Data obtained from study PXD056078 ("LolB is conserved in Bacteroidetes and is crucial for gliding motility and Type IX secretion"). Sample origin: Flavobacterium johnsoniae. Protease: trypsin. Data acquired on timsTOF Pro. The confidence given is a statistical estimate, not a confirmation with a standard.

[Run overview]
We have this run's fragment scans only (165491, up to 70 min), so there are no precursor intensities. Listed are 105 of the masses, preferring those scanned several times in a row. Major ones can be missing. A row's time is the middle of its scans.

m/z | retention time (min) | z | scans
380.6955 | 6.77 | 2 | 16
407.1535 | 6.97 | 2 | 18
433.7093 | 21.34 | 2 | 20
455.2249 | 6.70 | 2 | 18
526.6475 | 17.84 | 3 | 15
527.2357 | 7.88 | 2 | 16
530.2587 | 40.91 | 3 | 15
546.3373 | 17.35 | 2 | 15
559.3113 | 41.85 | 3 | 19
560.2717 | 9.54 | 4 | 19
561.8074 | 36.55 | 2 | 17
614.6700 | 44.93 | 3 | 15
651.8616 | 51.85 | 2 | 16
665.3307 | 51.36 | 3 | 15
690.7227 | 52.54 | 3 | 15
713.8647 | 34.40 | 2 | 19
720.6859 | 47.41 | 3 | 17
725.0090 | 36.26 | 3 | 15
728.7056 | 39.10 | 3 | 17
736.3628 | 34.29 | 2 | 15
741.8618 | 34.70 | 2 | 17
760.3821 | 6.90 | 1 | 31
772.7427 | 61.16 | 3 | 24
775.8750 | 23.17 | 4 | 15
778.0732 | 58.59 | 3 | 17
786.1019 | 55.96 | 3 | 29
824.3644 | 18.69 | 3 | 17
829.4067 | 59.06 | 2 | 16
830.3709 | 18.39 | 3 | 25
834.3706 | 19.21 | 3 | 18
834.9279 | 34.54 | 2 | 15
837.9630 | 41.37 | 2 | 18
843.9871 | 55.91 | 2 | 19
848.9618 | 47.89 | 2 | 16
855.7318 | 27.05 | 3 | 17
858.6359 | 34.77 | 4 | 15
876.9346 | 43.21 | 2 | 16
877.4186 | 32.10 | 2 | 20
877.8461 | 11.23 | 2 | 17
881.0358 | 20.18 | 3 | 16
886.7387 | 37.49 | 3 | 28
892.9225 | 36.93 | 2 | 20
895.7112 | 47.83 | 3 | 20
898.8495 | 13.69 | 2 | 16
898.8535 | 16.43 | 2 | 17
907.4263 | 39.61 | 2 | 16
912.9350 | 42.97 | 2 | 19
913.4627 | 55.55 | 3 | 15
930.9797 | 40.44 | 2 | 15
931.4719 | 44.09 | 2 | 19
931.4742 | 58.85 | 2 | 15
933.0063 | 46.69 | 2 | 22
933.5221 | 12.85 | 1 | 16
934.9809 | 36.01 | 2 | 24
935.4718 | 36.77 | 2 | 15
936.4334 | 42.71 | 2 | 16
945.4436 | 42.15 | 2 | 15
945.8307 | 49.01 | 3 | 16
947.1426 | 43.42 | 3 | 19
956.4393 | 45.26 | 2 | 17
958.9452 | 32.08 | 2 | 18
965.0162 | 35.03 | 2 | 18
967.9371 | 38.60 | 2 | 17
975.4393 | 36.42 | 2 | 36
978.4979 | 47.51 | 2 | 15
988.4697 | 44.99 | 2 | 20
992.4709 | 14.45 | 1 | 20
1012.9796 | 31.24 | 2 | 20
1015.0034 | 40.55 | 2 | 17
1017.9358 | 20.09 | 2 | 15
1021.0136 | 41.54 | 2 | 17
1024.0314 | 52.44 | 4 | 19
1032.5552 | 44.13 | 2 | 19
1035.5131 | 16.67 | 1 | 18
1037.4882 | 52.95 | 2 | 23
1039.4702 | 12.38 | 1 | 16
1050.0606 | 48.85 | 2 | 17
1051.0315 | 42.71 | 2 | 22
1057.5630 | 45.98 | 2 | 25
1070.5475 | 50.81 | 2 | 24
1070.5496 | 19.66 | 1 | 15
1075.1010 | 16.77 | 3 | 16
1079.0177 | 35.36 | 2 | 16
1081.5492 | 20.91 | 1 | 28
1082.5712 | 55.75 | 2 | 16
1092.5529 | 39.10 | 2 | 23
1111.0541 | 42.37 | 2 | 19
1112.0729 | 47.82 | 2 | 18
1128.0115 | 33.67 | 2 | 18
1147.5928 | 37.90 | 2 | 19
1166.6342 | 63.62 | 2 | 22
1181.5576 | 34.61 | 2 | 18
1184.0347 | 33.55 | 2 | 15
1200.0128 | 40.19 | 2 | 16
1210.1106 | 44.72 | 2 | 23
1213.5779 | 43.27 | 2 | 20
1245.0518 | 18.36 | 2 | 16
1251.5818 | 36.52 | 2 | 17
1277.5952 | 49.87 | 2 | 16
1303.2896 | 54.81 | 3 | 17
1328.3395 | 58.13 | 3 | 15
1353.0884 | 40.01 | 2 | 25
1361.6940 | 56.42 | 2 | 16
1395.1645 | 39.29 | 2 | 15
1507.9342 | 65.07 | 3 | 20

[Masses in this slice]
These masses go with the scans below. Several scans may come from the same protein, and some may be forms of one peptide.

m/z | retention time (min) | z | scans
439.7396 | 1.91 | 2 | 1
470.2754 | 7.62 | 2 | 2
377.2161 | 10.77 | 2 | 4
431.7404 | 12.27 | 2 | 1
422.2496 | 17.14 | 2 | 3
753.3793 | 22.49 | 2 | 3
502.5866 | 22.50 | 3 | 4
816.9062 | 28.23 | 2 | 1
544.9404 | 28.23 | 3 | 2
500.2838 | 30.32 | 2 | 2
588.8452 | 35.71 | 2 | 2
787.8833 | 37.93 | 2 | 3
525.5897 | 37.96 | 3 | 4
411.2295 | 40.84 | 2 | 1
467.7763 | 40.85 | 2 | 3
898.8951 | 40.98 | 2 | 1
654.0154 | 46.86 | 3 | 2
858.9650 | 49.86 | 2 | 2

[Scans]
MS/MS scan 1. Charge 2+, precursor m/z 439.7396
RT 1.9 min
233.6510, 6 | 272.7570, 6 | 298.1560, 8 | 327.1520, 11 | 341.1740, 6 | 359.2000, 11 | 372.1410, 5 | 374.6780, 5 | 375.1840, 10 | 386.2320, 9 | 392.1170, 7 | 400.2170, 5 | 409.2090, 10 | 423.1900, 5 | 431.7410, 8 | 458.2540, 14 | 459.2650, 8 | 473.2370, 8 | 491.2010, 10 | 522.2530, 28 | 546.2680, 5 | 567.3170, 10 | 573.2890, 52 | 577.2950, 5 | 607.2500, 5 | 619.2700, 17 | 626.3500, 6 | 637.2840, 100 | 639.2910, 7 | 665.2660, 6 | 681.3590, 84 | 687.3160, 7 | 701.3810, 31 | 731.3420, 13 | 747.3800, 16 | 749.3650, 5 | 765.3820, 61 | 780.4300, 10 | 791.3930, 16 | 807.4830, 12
Peak identities:
y3 +M(ox)EK: 423.19
y4 +V: 522.25
y5 +D: 637.28
y6 +K: 765.38
y5-CH4SO: 573.29
y5-H2O: 619.27
y6-CH4SO: 701.38
y6-H2O: 747.38
y6-NH3++: 374.68
Match: LKDVM(ox)EK, probability 98%
Protein: Acetyl-coenzyme A carboxylase carboxyl transferase subunit beta (accD, A5FJY2)

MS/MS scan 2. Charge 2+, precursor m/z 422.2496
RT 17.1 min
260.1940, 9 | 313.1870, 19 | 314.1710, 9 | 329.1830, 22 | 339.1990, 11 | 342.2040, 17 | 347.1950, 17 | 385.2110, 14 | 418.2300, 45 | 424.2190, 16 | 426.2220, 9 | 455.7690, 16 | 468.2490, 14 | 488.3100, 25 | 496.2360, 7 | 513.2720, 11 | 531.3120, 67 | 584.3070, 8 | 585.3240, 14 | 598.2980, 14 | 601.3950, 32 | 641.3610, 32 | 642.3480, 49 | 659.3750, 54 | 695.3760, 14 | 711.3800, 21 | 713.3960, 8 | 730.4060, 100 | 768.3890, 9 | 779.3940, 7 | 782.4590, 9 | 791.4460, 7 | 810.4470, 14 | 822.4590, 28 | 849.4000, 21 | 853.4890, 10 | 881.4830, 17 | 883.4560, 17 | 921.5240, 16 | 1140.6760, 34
Peak identities:
y3 +EAK: 347.20
y4 +A: 418.23
y5 +L: 531.31
y6 +Q: 659.38
y7 +A: 730.41
b3 +LAQ: 313.19
y3-H2O: 329.18
y6-H2O: 641.36
y6-NH3: 642.35
y7-NH3: 713.40
int LAE: 314.17
int LAEA: 385.21
Match: LAQLAEAK, probability 99%
Protein: Acetyl-coenzyme A carboxylase carboxyl transferase subunit beta (accD, A5FJY2)

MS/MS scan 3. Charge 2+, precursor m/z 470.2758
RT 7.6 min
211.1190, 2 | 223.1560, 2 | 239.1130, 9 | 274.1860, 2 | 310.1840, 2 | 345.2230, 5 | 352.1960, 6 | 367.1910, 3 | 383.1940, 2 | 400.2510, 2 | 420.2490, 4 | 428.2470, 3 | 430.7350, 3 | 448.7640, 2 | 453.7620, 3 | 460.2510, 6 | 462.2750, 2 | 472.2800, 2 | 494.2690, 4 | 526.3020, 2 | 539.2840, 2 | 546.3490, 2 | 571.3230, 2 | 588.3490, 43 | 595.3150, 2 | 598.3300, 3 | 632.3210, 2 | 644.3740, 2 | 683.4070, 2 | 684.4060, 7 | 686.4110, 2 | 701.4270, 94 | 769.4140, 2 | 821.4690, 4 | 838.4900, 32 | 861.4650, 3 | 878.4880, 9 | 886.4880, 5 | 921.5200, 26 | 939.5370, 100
Peak identities:
y2 +VR: 274.19
y3 +A: 345.22
y4 +D: 460.25
y5 +K: 588.35
y6 +L: 701.43
y7 +H: 838.49
b2 +TH: 239.11
b3 +L: 352.20
b5 +KD: 595.32
y5-NH3: 571.32
y6-NH3: 684.41
a2: 211.12
p: 939.54
int LKDA: 428.25
int HLKD: 494.27
Match: THLKDAVR, probability 99%
Protein: Acetyl-coenzyme A carboxylase carboxyl transferase subunit beta (accD, A5FJY2)

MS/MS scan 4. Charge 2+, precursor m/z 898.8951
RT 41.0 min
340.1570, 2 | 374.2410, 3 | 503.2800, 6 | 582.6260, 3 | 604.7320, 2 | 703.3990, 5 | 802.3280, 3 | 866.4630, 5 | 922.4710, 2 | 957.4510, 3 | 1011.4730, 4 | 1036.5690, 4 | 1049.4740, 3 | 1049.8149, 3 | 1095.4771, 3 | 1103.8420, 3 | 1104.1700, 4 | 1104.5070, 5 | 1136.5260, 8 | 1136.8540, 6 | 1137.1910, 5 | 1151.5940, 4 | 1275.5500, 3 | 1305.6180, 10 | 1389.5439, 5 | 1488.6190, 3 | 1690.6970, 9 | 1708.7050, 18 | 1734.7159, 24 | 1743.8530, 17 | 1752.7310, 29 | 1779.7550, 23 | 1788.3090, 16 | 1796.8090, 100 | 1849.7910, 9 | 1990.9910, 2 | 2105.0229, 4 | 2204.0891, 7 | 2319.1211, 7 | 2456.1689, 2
Peak identities: none
Match: no confident match
Seems to contain ions of: WPYDYSNPNHDVDFVPQNVPMKEGEEVLHH [z=4] - y11 1305.62, b11 1389.54, b12 1488.62, y15 1743.85, b15 1849.79, y18 2105.02, y19 2204.09, y20 2319.12, y21 2456.17

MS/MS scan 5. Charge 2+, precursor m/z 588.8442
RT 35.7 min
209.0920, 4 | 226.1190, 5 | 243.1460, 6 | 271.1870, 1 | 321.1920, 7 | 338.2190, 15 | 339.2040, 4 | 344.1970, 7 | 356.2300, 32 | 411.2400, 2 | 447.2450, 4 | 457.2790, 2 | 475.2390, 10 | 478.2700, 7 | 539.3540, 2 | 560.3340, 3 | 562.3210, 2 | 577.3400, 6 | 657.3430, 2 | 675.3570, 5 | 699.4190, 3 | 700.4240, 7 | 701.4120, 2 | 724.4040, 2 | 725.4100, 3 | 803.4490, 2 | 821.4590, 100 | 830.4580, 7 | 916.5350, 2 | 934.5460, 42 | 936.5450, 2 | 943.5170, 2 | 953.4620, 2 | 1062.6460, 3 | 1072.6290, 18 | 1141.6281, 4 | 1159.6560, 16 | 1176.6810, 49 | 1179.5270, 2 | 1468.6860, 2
Peak identities:
y4: 478.27
y5 +V: 577.34
y6 +F: 724.40
y7 +P: 821.46
y7++: 411.24
y8 +L: 934.55
y9 +K: 1062.65
b2 +NK: 243.15
b3 +L: 356.23
b6 +PFV: 699.42
b7 +M: 830.46
y7-H2O: 803.45
y8-H2O: 916.54
b2-NH3: 226.12
b3-H2O: 338.22
b3-NH3: 339.20
p: 1176.68
int PFV: 344.20
int LPFV: 457.28
int PFVM: 475.24
int PFVMIS: 675.36
Match: NKLPFVMISK, probability 99%
Protein: Acetyl-coenzyme A carboxylase carboxyl transferase subunit beta (accD, A5FJY2)

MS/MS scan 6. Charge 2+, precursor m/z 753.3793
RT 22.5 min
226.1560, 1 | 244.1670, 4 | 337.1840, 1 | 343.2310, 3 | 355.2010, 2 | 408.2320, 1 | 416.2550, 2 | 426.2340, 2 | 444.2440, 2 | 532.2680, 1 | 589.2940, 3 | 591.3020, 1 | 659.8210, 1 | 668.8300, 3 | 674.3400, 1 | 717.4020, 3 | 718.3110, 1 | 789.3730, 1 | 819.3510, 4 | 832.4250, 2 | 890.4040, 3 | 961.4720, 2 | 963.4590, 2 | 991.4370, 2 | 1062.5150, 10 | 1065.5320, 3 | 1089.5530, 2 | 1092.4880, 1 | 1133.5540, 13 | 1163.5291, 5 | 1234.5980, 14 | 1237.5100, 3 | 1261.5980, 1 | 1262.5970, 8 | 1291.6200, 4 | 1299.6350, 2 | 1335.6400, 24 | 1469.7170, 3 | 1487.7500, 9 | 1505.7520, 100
Peak identities:
y2 +PK: 244.17
y3 +V: 343.23
y5 +MD: 589.29
y6 +K: 717.40
y7 +D: 832.43
y8 +E: 961.47
y9 +T: 1062.52
y10 +A: 1133.55
y11 +T: 1234.60
y12 +T: 1335.64
b5: 444.24
b7 +TE: 674.34
b8 +D: 789.37
b11 +KMD: 1163.53
b12 +V: 1262.60
y2-H2O: 226.16
y12-NH3++: 659.82
b4-H2O: 355.20
b5-H2O: 426.23
a5: 416.26
p: 1505.75
Match: GITTATEDKMDVPK, probability 99%
Protein: Acetyl-coenzyme A carboxylase carboxyl transferase subunit beta (accD, A5FJY2)

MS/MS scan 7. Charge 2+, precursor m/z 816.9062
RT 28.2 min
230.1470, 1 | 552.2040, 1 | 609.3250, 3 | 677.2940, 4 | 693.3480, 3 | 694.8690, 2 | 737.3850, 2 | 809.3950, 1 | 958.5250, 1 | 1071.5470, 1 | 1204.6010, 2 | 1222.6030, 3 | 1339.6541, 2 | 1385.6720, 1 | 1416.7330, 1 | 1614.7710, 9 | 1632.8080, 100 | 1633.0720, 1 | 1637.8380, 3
Peak identities:
y5: 609.33
y9: 1071.55
b6: 677.29
b12: 1385.67
y2-H2O: 230.15
p: 1632.81
Match: NMTSKDPLHFVDTK, probability 90%
Protein: Acetyl-coenzyme A carboxylase carboxyl transferase subunit beta (accD, A5FJY2)

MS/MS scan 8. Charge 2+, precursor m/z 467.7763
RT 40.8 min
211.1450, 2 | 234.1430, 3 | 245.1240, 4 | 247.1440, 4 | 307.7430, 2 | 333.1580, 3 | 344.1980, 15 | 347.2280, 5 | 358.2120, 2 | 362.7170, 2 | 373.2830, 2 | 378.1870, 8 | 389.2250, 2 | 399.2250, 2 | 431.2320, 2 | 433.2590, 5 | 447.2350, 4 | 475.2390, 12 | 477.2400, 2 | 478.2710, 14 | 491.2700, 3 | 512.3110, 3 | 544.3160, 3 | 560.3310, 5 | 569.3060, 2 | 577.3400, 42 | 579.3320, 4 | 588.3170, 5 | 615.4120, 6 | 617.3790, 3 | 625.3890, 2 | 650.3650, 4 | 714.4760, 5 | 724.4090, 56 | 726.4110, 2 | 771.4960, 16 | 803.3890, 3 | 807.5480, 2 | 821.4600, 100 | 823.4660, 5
Compared with scan 5, this peptide measures about 242.14 Da lighter. The peaks in common include scan 5's y4, y5, y6 and y7. Moved by the same mass: scan 5's b7 to 588.32 (b5 here).
Peak identities:
y2 +SK: 234.14
y3 +I: 347.23
y4 +M: 478.27
y5 +V: 577.34
y6 +F: 724.41
y7 +P: 821.46
b2 +LP: 211.15
b3 +F: 358.21
b5 +VM: 588.32
a5: 560.33
int FV: 247.14
int PFV: 344.20
int FVM: 378.19
int VMIS: 431.23
int PFVM: 475.24
int FVMI: 491.27
Match: LPFVMISK, probability 99%
Protein: Acetyl-coenzyme A carboxylase carboxyl transferase subunit beta (accD, A5FJY2)

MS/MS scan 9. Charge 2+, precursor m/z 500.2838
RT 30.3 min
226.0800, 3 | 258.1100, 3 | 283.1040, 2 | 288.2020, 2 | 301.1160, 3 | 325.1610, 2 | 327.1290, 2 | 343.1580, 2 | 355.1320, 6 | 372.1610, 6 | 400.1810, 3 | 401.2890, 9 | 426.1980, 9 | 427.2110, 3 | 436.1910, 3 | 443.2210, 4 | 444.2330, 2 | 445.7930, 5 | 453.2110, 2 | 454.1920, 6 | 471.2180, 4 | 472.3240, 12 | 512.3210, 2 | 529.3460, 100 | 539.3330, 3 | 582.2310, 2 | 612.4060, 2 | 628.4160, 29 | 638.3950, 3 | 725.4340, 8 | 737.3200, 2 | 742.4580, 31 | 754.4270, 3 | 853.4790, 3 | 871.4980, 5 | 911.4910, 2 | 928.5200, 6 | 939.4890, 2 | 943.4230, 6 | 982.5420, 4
Peak identities:
y2 +LR: 288.20
y3 +L: 401.29
y4 +Q: 529.35
y7 +LNN(deam): 871.50
b4: 471.22
y4-NH3: 512.32
b4-H2O: 453.21
b4-NH3: 454.19
a4: 443.22
int LNN(deam): 343.16
Match: QLNN(deam)QLLR, probability 90%
Protein: RHS repeat-associated core domain-containing protein (SAMN05444388_110183, A0A1M5SXY6)

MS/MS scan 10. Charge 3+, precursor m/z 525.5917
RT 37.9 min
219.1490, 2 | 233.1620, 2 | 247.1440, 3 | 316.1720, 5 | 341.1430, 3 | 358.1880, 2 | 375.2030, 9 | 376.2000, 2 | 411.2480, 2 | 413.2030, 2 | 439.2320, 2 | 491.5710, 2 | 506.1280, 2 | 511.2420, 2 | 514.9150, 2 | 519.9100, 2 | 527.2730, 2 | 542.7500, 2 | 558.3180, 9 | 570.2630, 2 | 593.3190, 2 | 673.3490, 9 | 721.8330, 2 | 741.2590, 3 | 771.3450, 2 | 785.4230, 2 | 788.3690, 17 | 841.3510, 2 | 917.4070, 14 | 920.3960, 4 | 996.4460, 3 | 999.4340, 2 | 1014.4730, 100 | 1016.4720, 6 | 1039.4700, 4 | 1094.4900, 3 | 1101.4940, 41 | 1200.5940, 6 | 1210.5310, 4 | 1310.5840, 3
Peak identities:
y3 +HVR: 411.25
y4 +F: 558.32
y5 +D: 673.35
y6 +D: 788.37
y7 +E: 917.41
y8 +P: 1014.47
y9 +S: 1101.49
b3 +NLF: 375.20
y6-NH3: 771.35
y8-H2O: 996.45
b9-H2O: 999.43
p-NH3+++: 519.91
int FV-CO: 219.15
int FV: 247.14
int VSPE: 413.20
Match: NLFVSPEDDFHVR, probability 99%
Protein: Acetyl-coenzyme A carboxylase carboxyl transferase subunit beta (accD, A5FJY2)

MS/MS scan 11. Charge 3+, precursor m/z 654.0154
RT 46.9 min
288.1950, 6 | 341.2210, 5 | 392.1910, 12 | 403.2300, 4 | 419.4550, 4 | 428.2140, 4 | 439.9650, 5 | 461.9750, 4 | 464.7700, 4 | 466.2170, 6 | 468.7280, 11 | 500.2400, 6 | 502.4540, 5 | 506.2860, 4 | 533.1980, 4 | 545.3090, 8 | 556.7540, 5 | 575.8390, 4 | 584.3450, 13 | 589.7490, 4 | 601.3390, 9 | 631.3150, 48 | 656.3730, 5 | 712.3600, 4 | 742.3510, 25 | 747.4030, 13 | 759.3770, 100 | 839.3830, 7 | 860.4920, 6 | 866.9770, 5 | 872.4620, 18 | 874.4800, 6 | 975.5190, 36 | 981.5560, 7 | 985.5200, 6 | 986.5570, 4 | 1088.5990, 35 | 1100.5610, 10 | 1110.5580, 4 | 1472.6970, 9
Peak identities:
y3 +DIR: 403.23
y5 +NN: 631.32
y6 +Q: 759.38
y7 +I: 872.46
y9 +DL: 1100.56
b5: 584.35
b6 +Y: 747.40
b7 +I: 860.49
b8 +D: 975.52
b9 +L: 1088.60
b10++ +I: 601.34
y4-NH3: 500.24
y6-NH3: 742.35
y7-NH3++: 428.21
b11-H2O++: 656.37
int INL: 341.22
Match: DKINLYIDLIQNNDIR, probability 90%
Protein: Acetyl-coenzyme A carboxylase carboxyl transferase subunit beta (accD, A5FJY2)

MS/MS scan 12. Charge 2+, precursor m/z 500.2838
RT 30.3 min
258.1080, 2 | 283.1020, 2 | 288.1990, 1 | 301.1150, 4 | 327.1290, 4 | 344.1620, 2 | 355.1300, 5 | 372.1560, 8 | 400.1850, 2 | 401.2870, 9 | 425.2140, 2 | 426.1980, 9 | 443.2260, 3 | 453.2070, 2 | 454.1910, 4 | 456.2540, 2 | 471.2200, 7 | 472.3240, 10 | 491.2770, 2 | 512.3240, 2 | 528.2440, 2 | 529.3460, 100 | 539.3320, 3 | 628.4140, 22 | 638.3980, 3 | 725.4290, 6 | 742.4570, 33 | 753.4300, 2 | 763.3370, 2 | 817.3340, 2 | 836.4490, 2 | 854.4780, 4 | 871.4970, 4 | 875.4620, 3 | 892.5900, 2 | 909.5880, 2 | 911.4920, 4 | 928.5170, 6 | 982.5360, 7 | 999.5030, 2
Same precursor as scan 9 and at about the same time. Shared peaks include scan 9's b4, y3, y4 and y7.
Peak identities:
y3 +LLR: 401.29
y4 +Q: 529.35
y7 +LNN(deam): 871.50
b4: 471.22
y4-NH3: 512.32
y7-NH3: 854.48
b4-H2O: 453.21
b4-NH3: 454.19
a4: 443.23
p-H2O++: 491.28
Match: QLNN(deam)QLLR, probability 95%
Protein: RHS repeat-associated core domain-containing protein (SAMN05444388_110183, A0A1M5SXY6)

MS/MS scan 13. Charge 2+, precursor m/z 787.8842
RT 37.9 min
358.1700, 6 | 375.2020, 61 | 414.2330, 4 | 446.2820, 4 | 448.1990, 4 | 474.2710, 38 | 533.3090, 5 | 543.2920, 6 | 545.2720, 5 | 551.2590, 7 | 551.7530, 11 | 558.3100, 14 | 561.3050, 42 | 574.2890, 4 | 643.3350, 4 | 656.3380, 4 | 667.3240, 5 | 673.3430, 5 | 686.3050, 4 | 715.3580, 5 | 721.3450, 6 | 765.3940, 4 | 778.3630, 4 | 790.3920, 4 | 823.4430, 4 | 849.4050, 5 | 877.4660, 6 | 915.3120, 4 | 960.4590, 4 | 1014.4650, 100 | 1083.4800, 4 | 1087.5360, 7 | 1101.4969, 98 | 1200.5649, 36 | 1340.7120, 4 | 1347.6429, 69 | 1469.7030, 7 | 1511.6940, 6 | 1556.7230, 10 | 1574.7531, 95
The same neutral mass as scan 10, in a different charge state and at about the same time. Recurring here: that scan's b3, y4, y5, y8 and y9.
Peak identities:
y4: 558.31
y5 +D: 673.34
y8 +PED: 1014.47
y9 +S: 1101.50
y9++: 551.26
y10 +V: 1200.56
y11 +F: 1347.64
b3 +NLF: 375.20
b4 +V: 474.27
b5 +S: 561.31
y9-H2O: 1083.48
b5-H2O: 543.29
a5: 533.31
p: 1574.75
Match: NLFVSPEDDFHVR, probability 99%
Protein: Acetyl-coenzyme A carboxylase carboxyl transferase subunit beta (accD, A5FJY2)

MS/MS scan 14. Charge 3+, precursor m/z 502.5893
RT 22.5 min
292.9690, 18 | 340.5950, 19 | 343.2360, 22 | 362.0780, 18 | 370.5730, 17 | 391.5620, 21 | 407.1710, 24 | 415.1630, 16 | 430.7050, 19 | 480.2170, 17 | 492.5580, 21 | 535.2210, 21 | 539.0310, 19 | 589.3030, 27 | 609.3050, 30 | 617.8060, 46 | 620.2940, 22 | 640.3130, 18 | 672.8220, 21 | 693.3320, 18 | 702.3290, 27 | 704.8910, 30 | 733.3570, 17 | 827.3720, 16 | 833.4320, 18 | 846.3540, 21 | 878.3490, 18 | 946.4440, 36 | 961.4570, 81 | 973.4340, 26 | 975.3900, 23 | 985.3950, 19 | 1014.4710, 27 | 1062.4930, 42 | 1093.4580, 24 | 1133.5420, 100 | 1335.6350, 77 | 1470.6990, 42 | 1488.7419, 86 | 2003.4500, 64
Same neutral mass as scan 6, in a different charge state and at about the same time. Shared peaks include that scan's y3, y5, y8, y9, y10 and y12.
Peak identities:
y3 +VPK: 343.24
y5 +MD: 589.30
y8 +EDK: 961.46
y9 +T: 1062.49
y10 +A: 1133.54
y11++ +T: 617.81
y12 +T: 1335.64
Match: GITTATEDKMDVPK, probability 99%
Protein: Acetyl-coenzyme A carboxylase carboxyl transferase subunit beta (accD, A5FJY2)

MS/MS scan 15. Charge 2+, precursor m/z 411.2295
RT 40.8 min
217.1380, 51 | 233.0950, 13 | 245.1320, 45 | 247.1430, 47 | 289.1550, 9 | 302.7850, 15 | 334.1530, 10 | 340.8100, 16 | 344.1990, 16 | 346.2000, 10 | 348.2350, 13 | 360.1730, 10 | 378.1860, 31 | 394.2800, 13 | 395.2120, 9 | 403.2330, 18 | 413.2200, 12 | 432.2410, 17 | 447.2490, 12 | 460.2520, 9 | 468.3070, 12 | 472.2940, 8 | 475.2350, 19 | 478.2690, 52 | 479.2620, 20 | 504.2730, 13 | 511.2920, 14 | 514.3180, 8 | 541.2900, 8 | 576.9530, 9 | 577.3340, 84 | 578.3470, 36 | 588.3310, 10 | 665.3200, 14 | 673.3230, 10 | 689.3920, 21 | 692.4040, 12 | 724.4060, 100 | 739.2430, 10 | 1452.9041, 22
Relative to scan 8, the neutral mass is about 113.09 Da lighter. The peaks in common include that scan's y4, y5 and y6. Shifted by that mass: scan 8's b5 to 475.24 (b4 here).
Peak identities:
y4: 478.27
y5 +V: 577.33
y6 +F: 724.41
b2 +PF: 245.13
b3 +V: 344.20
b4 +M: 475.24
b5 +I: 588.33
y4-H2O: 460.25
int FVM: 378.19
Match: PFVMISK, probability 90%
Protein: Acetyl-coenzyme A carboxylase carboxyl transferase subunit beta (accD, A5FJY2)

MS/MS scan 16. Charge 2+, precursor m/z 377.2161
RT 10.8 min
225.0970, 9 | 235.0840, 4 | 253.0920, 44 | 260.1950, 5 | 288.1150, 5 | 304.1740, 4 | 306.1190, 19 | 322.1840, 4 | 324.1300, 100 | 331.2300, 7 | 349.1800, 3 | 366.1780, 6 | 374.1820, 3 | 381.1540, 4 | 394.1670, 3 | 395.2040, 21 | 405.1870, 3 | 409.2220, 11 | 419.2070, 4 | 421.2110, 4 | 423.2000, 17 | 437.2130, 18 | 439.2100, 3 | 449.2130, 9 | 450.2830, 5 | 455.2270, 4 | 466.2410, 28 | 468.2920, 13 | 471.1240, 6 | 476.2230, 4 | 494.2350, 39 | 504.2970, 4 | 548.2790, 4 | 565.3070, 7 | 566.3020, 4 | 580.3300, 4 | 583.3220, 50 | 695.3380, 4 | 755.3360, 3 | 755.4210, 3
Peak identities:
y2 +IK: 260.20
y3 +A: 331.23
y4 +H: 468.29
y5 +D: 583.32
b4: 423.20
b5 +A: 494.24
y4-H2O: 450.28
y5-H2O: 565.31
y5-NH3: 566.30
b4-H2O: 405.19
b5-H2O: 476.22
a4: 395.20
a5: 466.24
int HAI: 322.18
int DHA: 324.13
int IDH: 366.18
int IDHA: 437.21
Match: GIDHAIK, probability 98%
Protein: Acetyl-coenzyme A carboxylase carboxyl transferase subunit beta (accD, A5FJY2)

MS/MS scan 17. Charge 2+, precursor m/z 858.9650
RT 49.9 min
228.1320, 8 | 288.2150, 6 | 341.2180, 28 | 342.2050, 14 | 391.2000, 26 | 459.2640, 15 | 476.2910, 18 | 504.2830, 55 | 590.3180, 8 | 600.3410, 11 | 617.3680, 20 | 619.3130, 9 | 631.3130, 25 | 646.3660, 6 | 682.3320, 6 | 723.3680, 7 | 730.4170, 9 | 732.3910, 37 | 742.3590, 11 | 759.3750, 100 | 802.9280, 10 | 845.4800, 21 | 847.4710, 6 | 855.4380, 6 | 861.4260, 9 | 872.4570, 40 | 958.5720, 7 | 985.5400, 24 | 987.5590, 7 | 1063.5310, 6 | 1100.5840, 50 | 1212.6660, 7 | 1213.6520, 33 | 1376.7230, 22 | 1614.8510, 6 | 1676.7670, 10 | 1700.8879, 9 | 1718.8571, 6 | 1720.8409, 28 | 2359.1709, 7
Compared with scan 11, this peptide measures about 243.11 Da lighter. The peaks in common include scan 11's y5, y6, y7 and y9. Moved by the same mass: that scan's b6 to 504.28 (b4 here), b7 to 617.37 (b5 here), b9 to 845.48 (b7 here).
Peak identities:
y5: 631.31
y6 +Q: 759.38
y7 +I: 872.46
y8 +L: 985.54
y9 +D: 1100.58
y10 +I: 1213.65
y11 +Y: 1376.72
b2 +IN: 228.13
b3 +L: 341.22
b4 +Y: 504.28
b5 +I: 617.37
b6 +D: 732.39
b7 +L: 845.48
b8 +I: 958.57
y6-NH3: 742.36
y7-NH3: 855.44
b5-NH3: 600.34
int IDL: 342.21
int NLY: 391.20
Match: INLYIDLIQNNDIR, probability 99%
Protein: Acetyl-coenzyme A carboxylase carboxyl transferase subunit beta (accD, A5FJY2)

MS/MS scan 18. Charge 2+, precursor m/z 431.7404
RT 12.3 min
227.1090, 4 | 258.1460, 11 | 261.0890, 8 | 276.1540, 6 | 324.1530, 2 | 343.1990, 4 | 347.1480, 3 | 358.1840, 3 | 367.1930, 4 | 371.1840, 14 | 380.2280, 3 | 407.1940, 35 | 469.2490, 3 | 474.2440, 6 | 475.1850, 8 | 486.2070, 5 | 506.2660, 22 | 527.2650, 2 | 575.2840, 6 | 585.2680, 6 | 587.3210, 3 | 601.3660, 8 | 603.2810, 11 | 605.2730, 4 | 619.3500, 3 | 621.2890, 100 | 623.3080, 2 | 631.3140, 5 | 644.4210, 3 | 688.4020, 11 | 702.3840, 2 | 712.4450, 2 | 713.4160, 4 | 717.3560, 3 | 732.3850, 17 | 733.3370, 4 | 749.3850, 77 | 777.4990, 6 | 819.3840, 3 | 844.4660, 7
Relative to scan 1, the neutral mass is about 16.00 Da lighter. Shifted by that mass: that scan's y3 to 407.19, y4 to 506.27, y5 to 621.29, y6 to 749.39.
Peak identities:
y2 +EK: 276.15
y3 +M: 407.19
y4 +V: 506.27
y5 +D: 621.29
y6 +K: 749.39
b5: 587.32
y2-H2O: 258.15
y5-H2O: 603.28
int ME: 261.09
int KDV: 343.20
int DVME: 475.19
Match: LKDVMEK, probability 99%
Protein: Acetyl-coenzyme A carboxylase carboxyl transferase subunit beta (accD, A5FJY2)

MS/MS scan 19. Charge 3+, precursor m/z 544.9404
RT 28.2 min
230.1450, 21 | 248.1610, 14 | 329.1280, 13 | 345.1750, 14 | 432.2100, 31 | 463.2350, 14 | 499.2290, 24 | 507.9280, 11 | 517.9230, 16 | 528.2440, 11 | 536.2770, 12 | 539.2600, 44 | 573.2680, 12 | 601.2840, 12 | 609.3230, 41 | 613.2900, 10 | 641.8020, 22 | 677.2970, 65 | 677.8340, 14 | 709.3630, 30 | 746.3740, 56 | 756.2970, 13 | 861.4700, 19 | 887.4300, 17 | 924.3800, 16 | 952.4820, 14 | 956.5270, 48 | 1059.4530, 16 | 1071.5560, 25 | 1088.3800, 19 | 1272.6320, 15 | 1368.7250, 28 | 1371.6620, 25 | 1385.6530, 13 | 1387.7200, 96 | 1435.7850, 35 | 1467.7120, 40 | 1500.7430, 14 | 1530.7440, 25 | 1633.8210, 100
The same neutral mass as scan 7, at another charge and at about the same time. The peaks in common include that scan's b6, b12, y5 and y9.
Peak identities:
y2 +TK: 248.16
y5 +FVD: 609.32
y6 +H: 746.37
y8 +PL: 956.53
y9 +D: 1071.56
y9++: 536.28
y12 +TSK: 1387.72
b6: 677.30
b8 +PL: 887.43
b12: 1385.65
y3-H2O: 345.18
y13-H2O: 1500.74
b3-H2O: 329.13
p-NH3+++: 539.26
int TSKD: 432.21
int HFVD: 499.23
int PLHFVD: 709.36
Match: NMTSKDPLHFVDTK, probability 90%
Protein: Acetyl-coenzyme A carboxylase carboxyl transferase subunit beta (accD, A5FJY2)

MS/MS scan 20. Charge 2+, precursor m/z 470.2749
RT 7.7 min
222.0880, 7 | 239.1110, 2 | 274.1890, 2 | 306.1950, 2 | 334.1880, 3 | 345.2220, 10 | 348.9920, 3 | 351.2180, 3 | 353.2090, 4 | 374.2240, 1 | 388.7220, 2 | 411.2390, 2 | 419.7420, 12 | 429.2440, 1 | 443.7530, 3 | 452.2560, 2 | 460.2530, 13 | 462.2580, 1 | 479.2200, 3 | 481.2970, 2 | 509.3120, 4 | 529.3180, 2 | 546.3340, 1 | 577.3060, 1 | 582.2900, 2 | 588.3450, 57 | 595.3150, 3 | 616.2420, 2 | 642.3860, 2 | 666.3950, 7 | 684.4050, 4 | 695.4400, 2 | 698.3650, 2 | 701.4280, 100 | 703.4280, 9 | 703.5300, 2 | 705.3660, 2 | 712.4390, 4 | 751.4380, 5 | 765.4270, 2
Same precursor as scan 3 and at about the same time. Recurring here: scan 3's b2, b5, y2, y3, y4, y5 and y6.
Peak identities:
y2 +VR: 274.19
y3 +A: 345.22
y4 +D: 460.25
y5 +K: 588.35
y6 +L: 701.43
y6++: 351.22
y7++ +H: 419.74
b2 +TH: 239.11
b5 +LKD: 595.32
b7 +AV: 765.43
y6-NH3: 684.41
y7-NH3++: 411.24
b3-H2O: 334.19
b5-H2O: 577.31
Match: THLKDAVR, probability 99%
Protein: Acetyl-coenzyme A carboxylase carboxyl transferase subunit beta (accD, A5FJY2)

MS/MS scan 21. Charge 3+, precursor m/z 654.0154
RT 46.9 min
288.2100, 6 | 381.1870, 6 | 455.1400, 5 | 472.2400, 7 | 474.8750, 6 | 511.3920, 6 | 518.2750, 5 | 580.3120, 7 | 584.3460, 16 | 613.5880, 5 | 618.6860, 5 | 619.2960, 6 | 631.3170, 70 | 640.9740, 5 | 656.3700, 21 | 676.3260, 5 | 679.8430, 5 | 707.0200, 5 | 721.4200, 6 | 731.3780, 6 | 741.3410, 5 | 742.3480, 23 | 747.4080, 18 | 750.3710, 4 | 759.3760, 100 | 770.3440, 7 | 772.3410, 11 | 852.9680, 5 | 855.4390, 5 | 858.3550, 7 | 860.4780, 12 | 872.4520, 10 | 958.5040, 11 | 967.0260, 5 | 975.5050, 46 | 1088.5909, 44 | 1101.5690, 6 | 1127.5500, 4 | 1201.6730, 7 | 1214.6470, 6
Same precursor as scan 11 and at about the same time. Shared peaks include that scan's b5, b6, b7, b8, b9, y5, y6 and y7.
Peak identities:
y5: 631.32
y6 +Q: 759.38
y7 +I: 872.45
b5: 584.35
b6 +Y: 747.41
b7 +I: 860.48
b8 +D: 975.51
b9 +L: 1088.59
b10 +I: 1201.67
y6-NH3: 742.35
y7-NH3: 855.44
y11-H2O++: 679.84
b8-NH3: 958.50
b11-H2O++: 656.37
Match: DKINLYIDLIQNNDIR, probability 90%
Protein: Acetyl-coenzyme A carboxylase carboxyl transferase subunit beta (accD, A5FJY2)

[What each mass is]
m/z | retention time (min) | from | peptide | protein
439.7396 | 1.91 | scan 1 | LKDVM(ox)EK | accD
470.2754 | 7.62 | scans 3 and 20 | THLKDAVR | accD
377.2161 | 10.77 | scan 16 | GIDHAIK | accD
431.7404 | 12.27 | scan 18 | LKDVMEK | accD
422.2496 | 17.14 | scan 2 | LAQLAEAK | accD
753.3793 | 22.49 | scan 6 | GITTATEDKMDVPK | accD
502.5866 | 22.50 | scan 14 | GITTATEDKMDVPK | accD
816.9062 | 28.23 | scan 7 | NMTSKDPLHFVDTK | accD
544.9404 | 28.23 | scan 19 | NMTSKDPLHFVDTK | accD
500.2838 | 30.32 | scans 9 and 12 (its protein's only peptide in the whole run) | QLNN(deam)QLLR | RHS repeat-associated core domain-containing protein (A0A1M5SXY6) (rests on one peptide)
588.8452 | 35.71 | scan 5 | NKLPFVMISK | accD
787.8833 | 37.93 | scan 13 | NLFVSPEDDFHVR | accD
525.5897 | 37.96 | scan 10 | NLFVSPEDDFHVR | accD
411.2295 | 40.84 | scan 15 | PFVMISK | accD
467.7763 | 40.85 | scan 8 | LPFVMISK | accD
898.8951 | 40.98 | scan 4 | unknown | -
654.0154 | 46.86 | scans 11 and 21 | DKINLYIDLIQNNDIR | accD
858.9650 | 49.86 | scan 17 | INLYIDLIQNNDIR | accD

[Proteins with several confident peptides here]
- Scans 1, 2, 3, 5, 6, 7, 8, 10, 11, 13, 14, 15, 16, 17, 18, 19, 20 and 21: 12 peptides of Acetyl-coenzyme A carboxylase carboxyl transferase subunit beta (accD, A5FJY2). These scans cover residues 10-23, 43-55, 77-90, 96-110, 146-162, 185-192 and 269-284 of its 284 residues.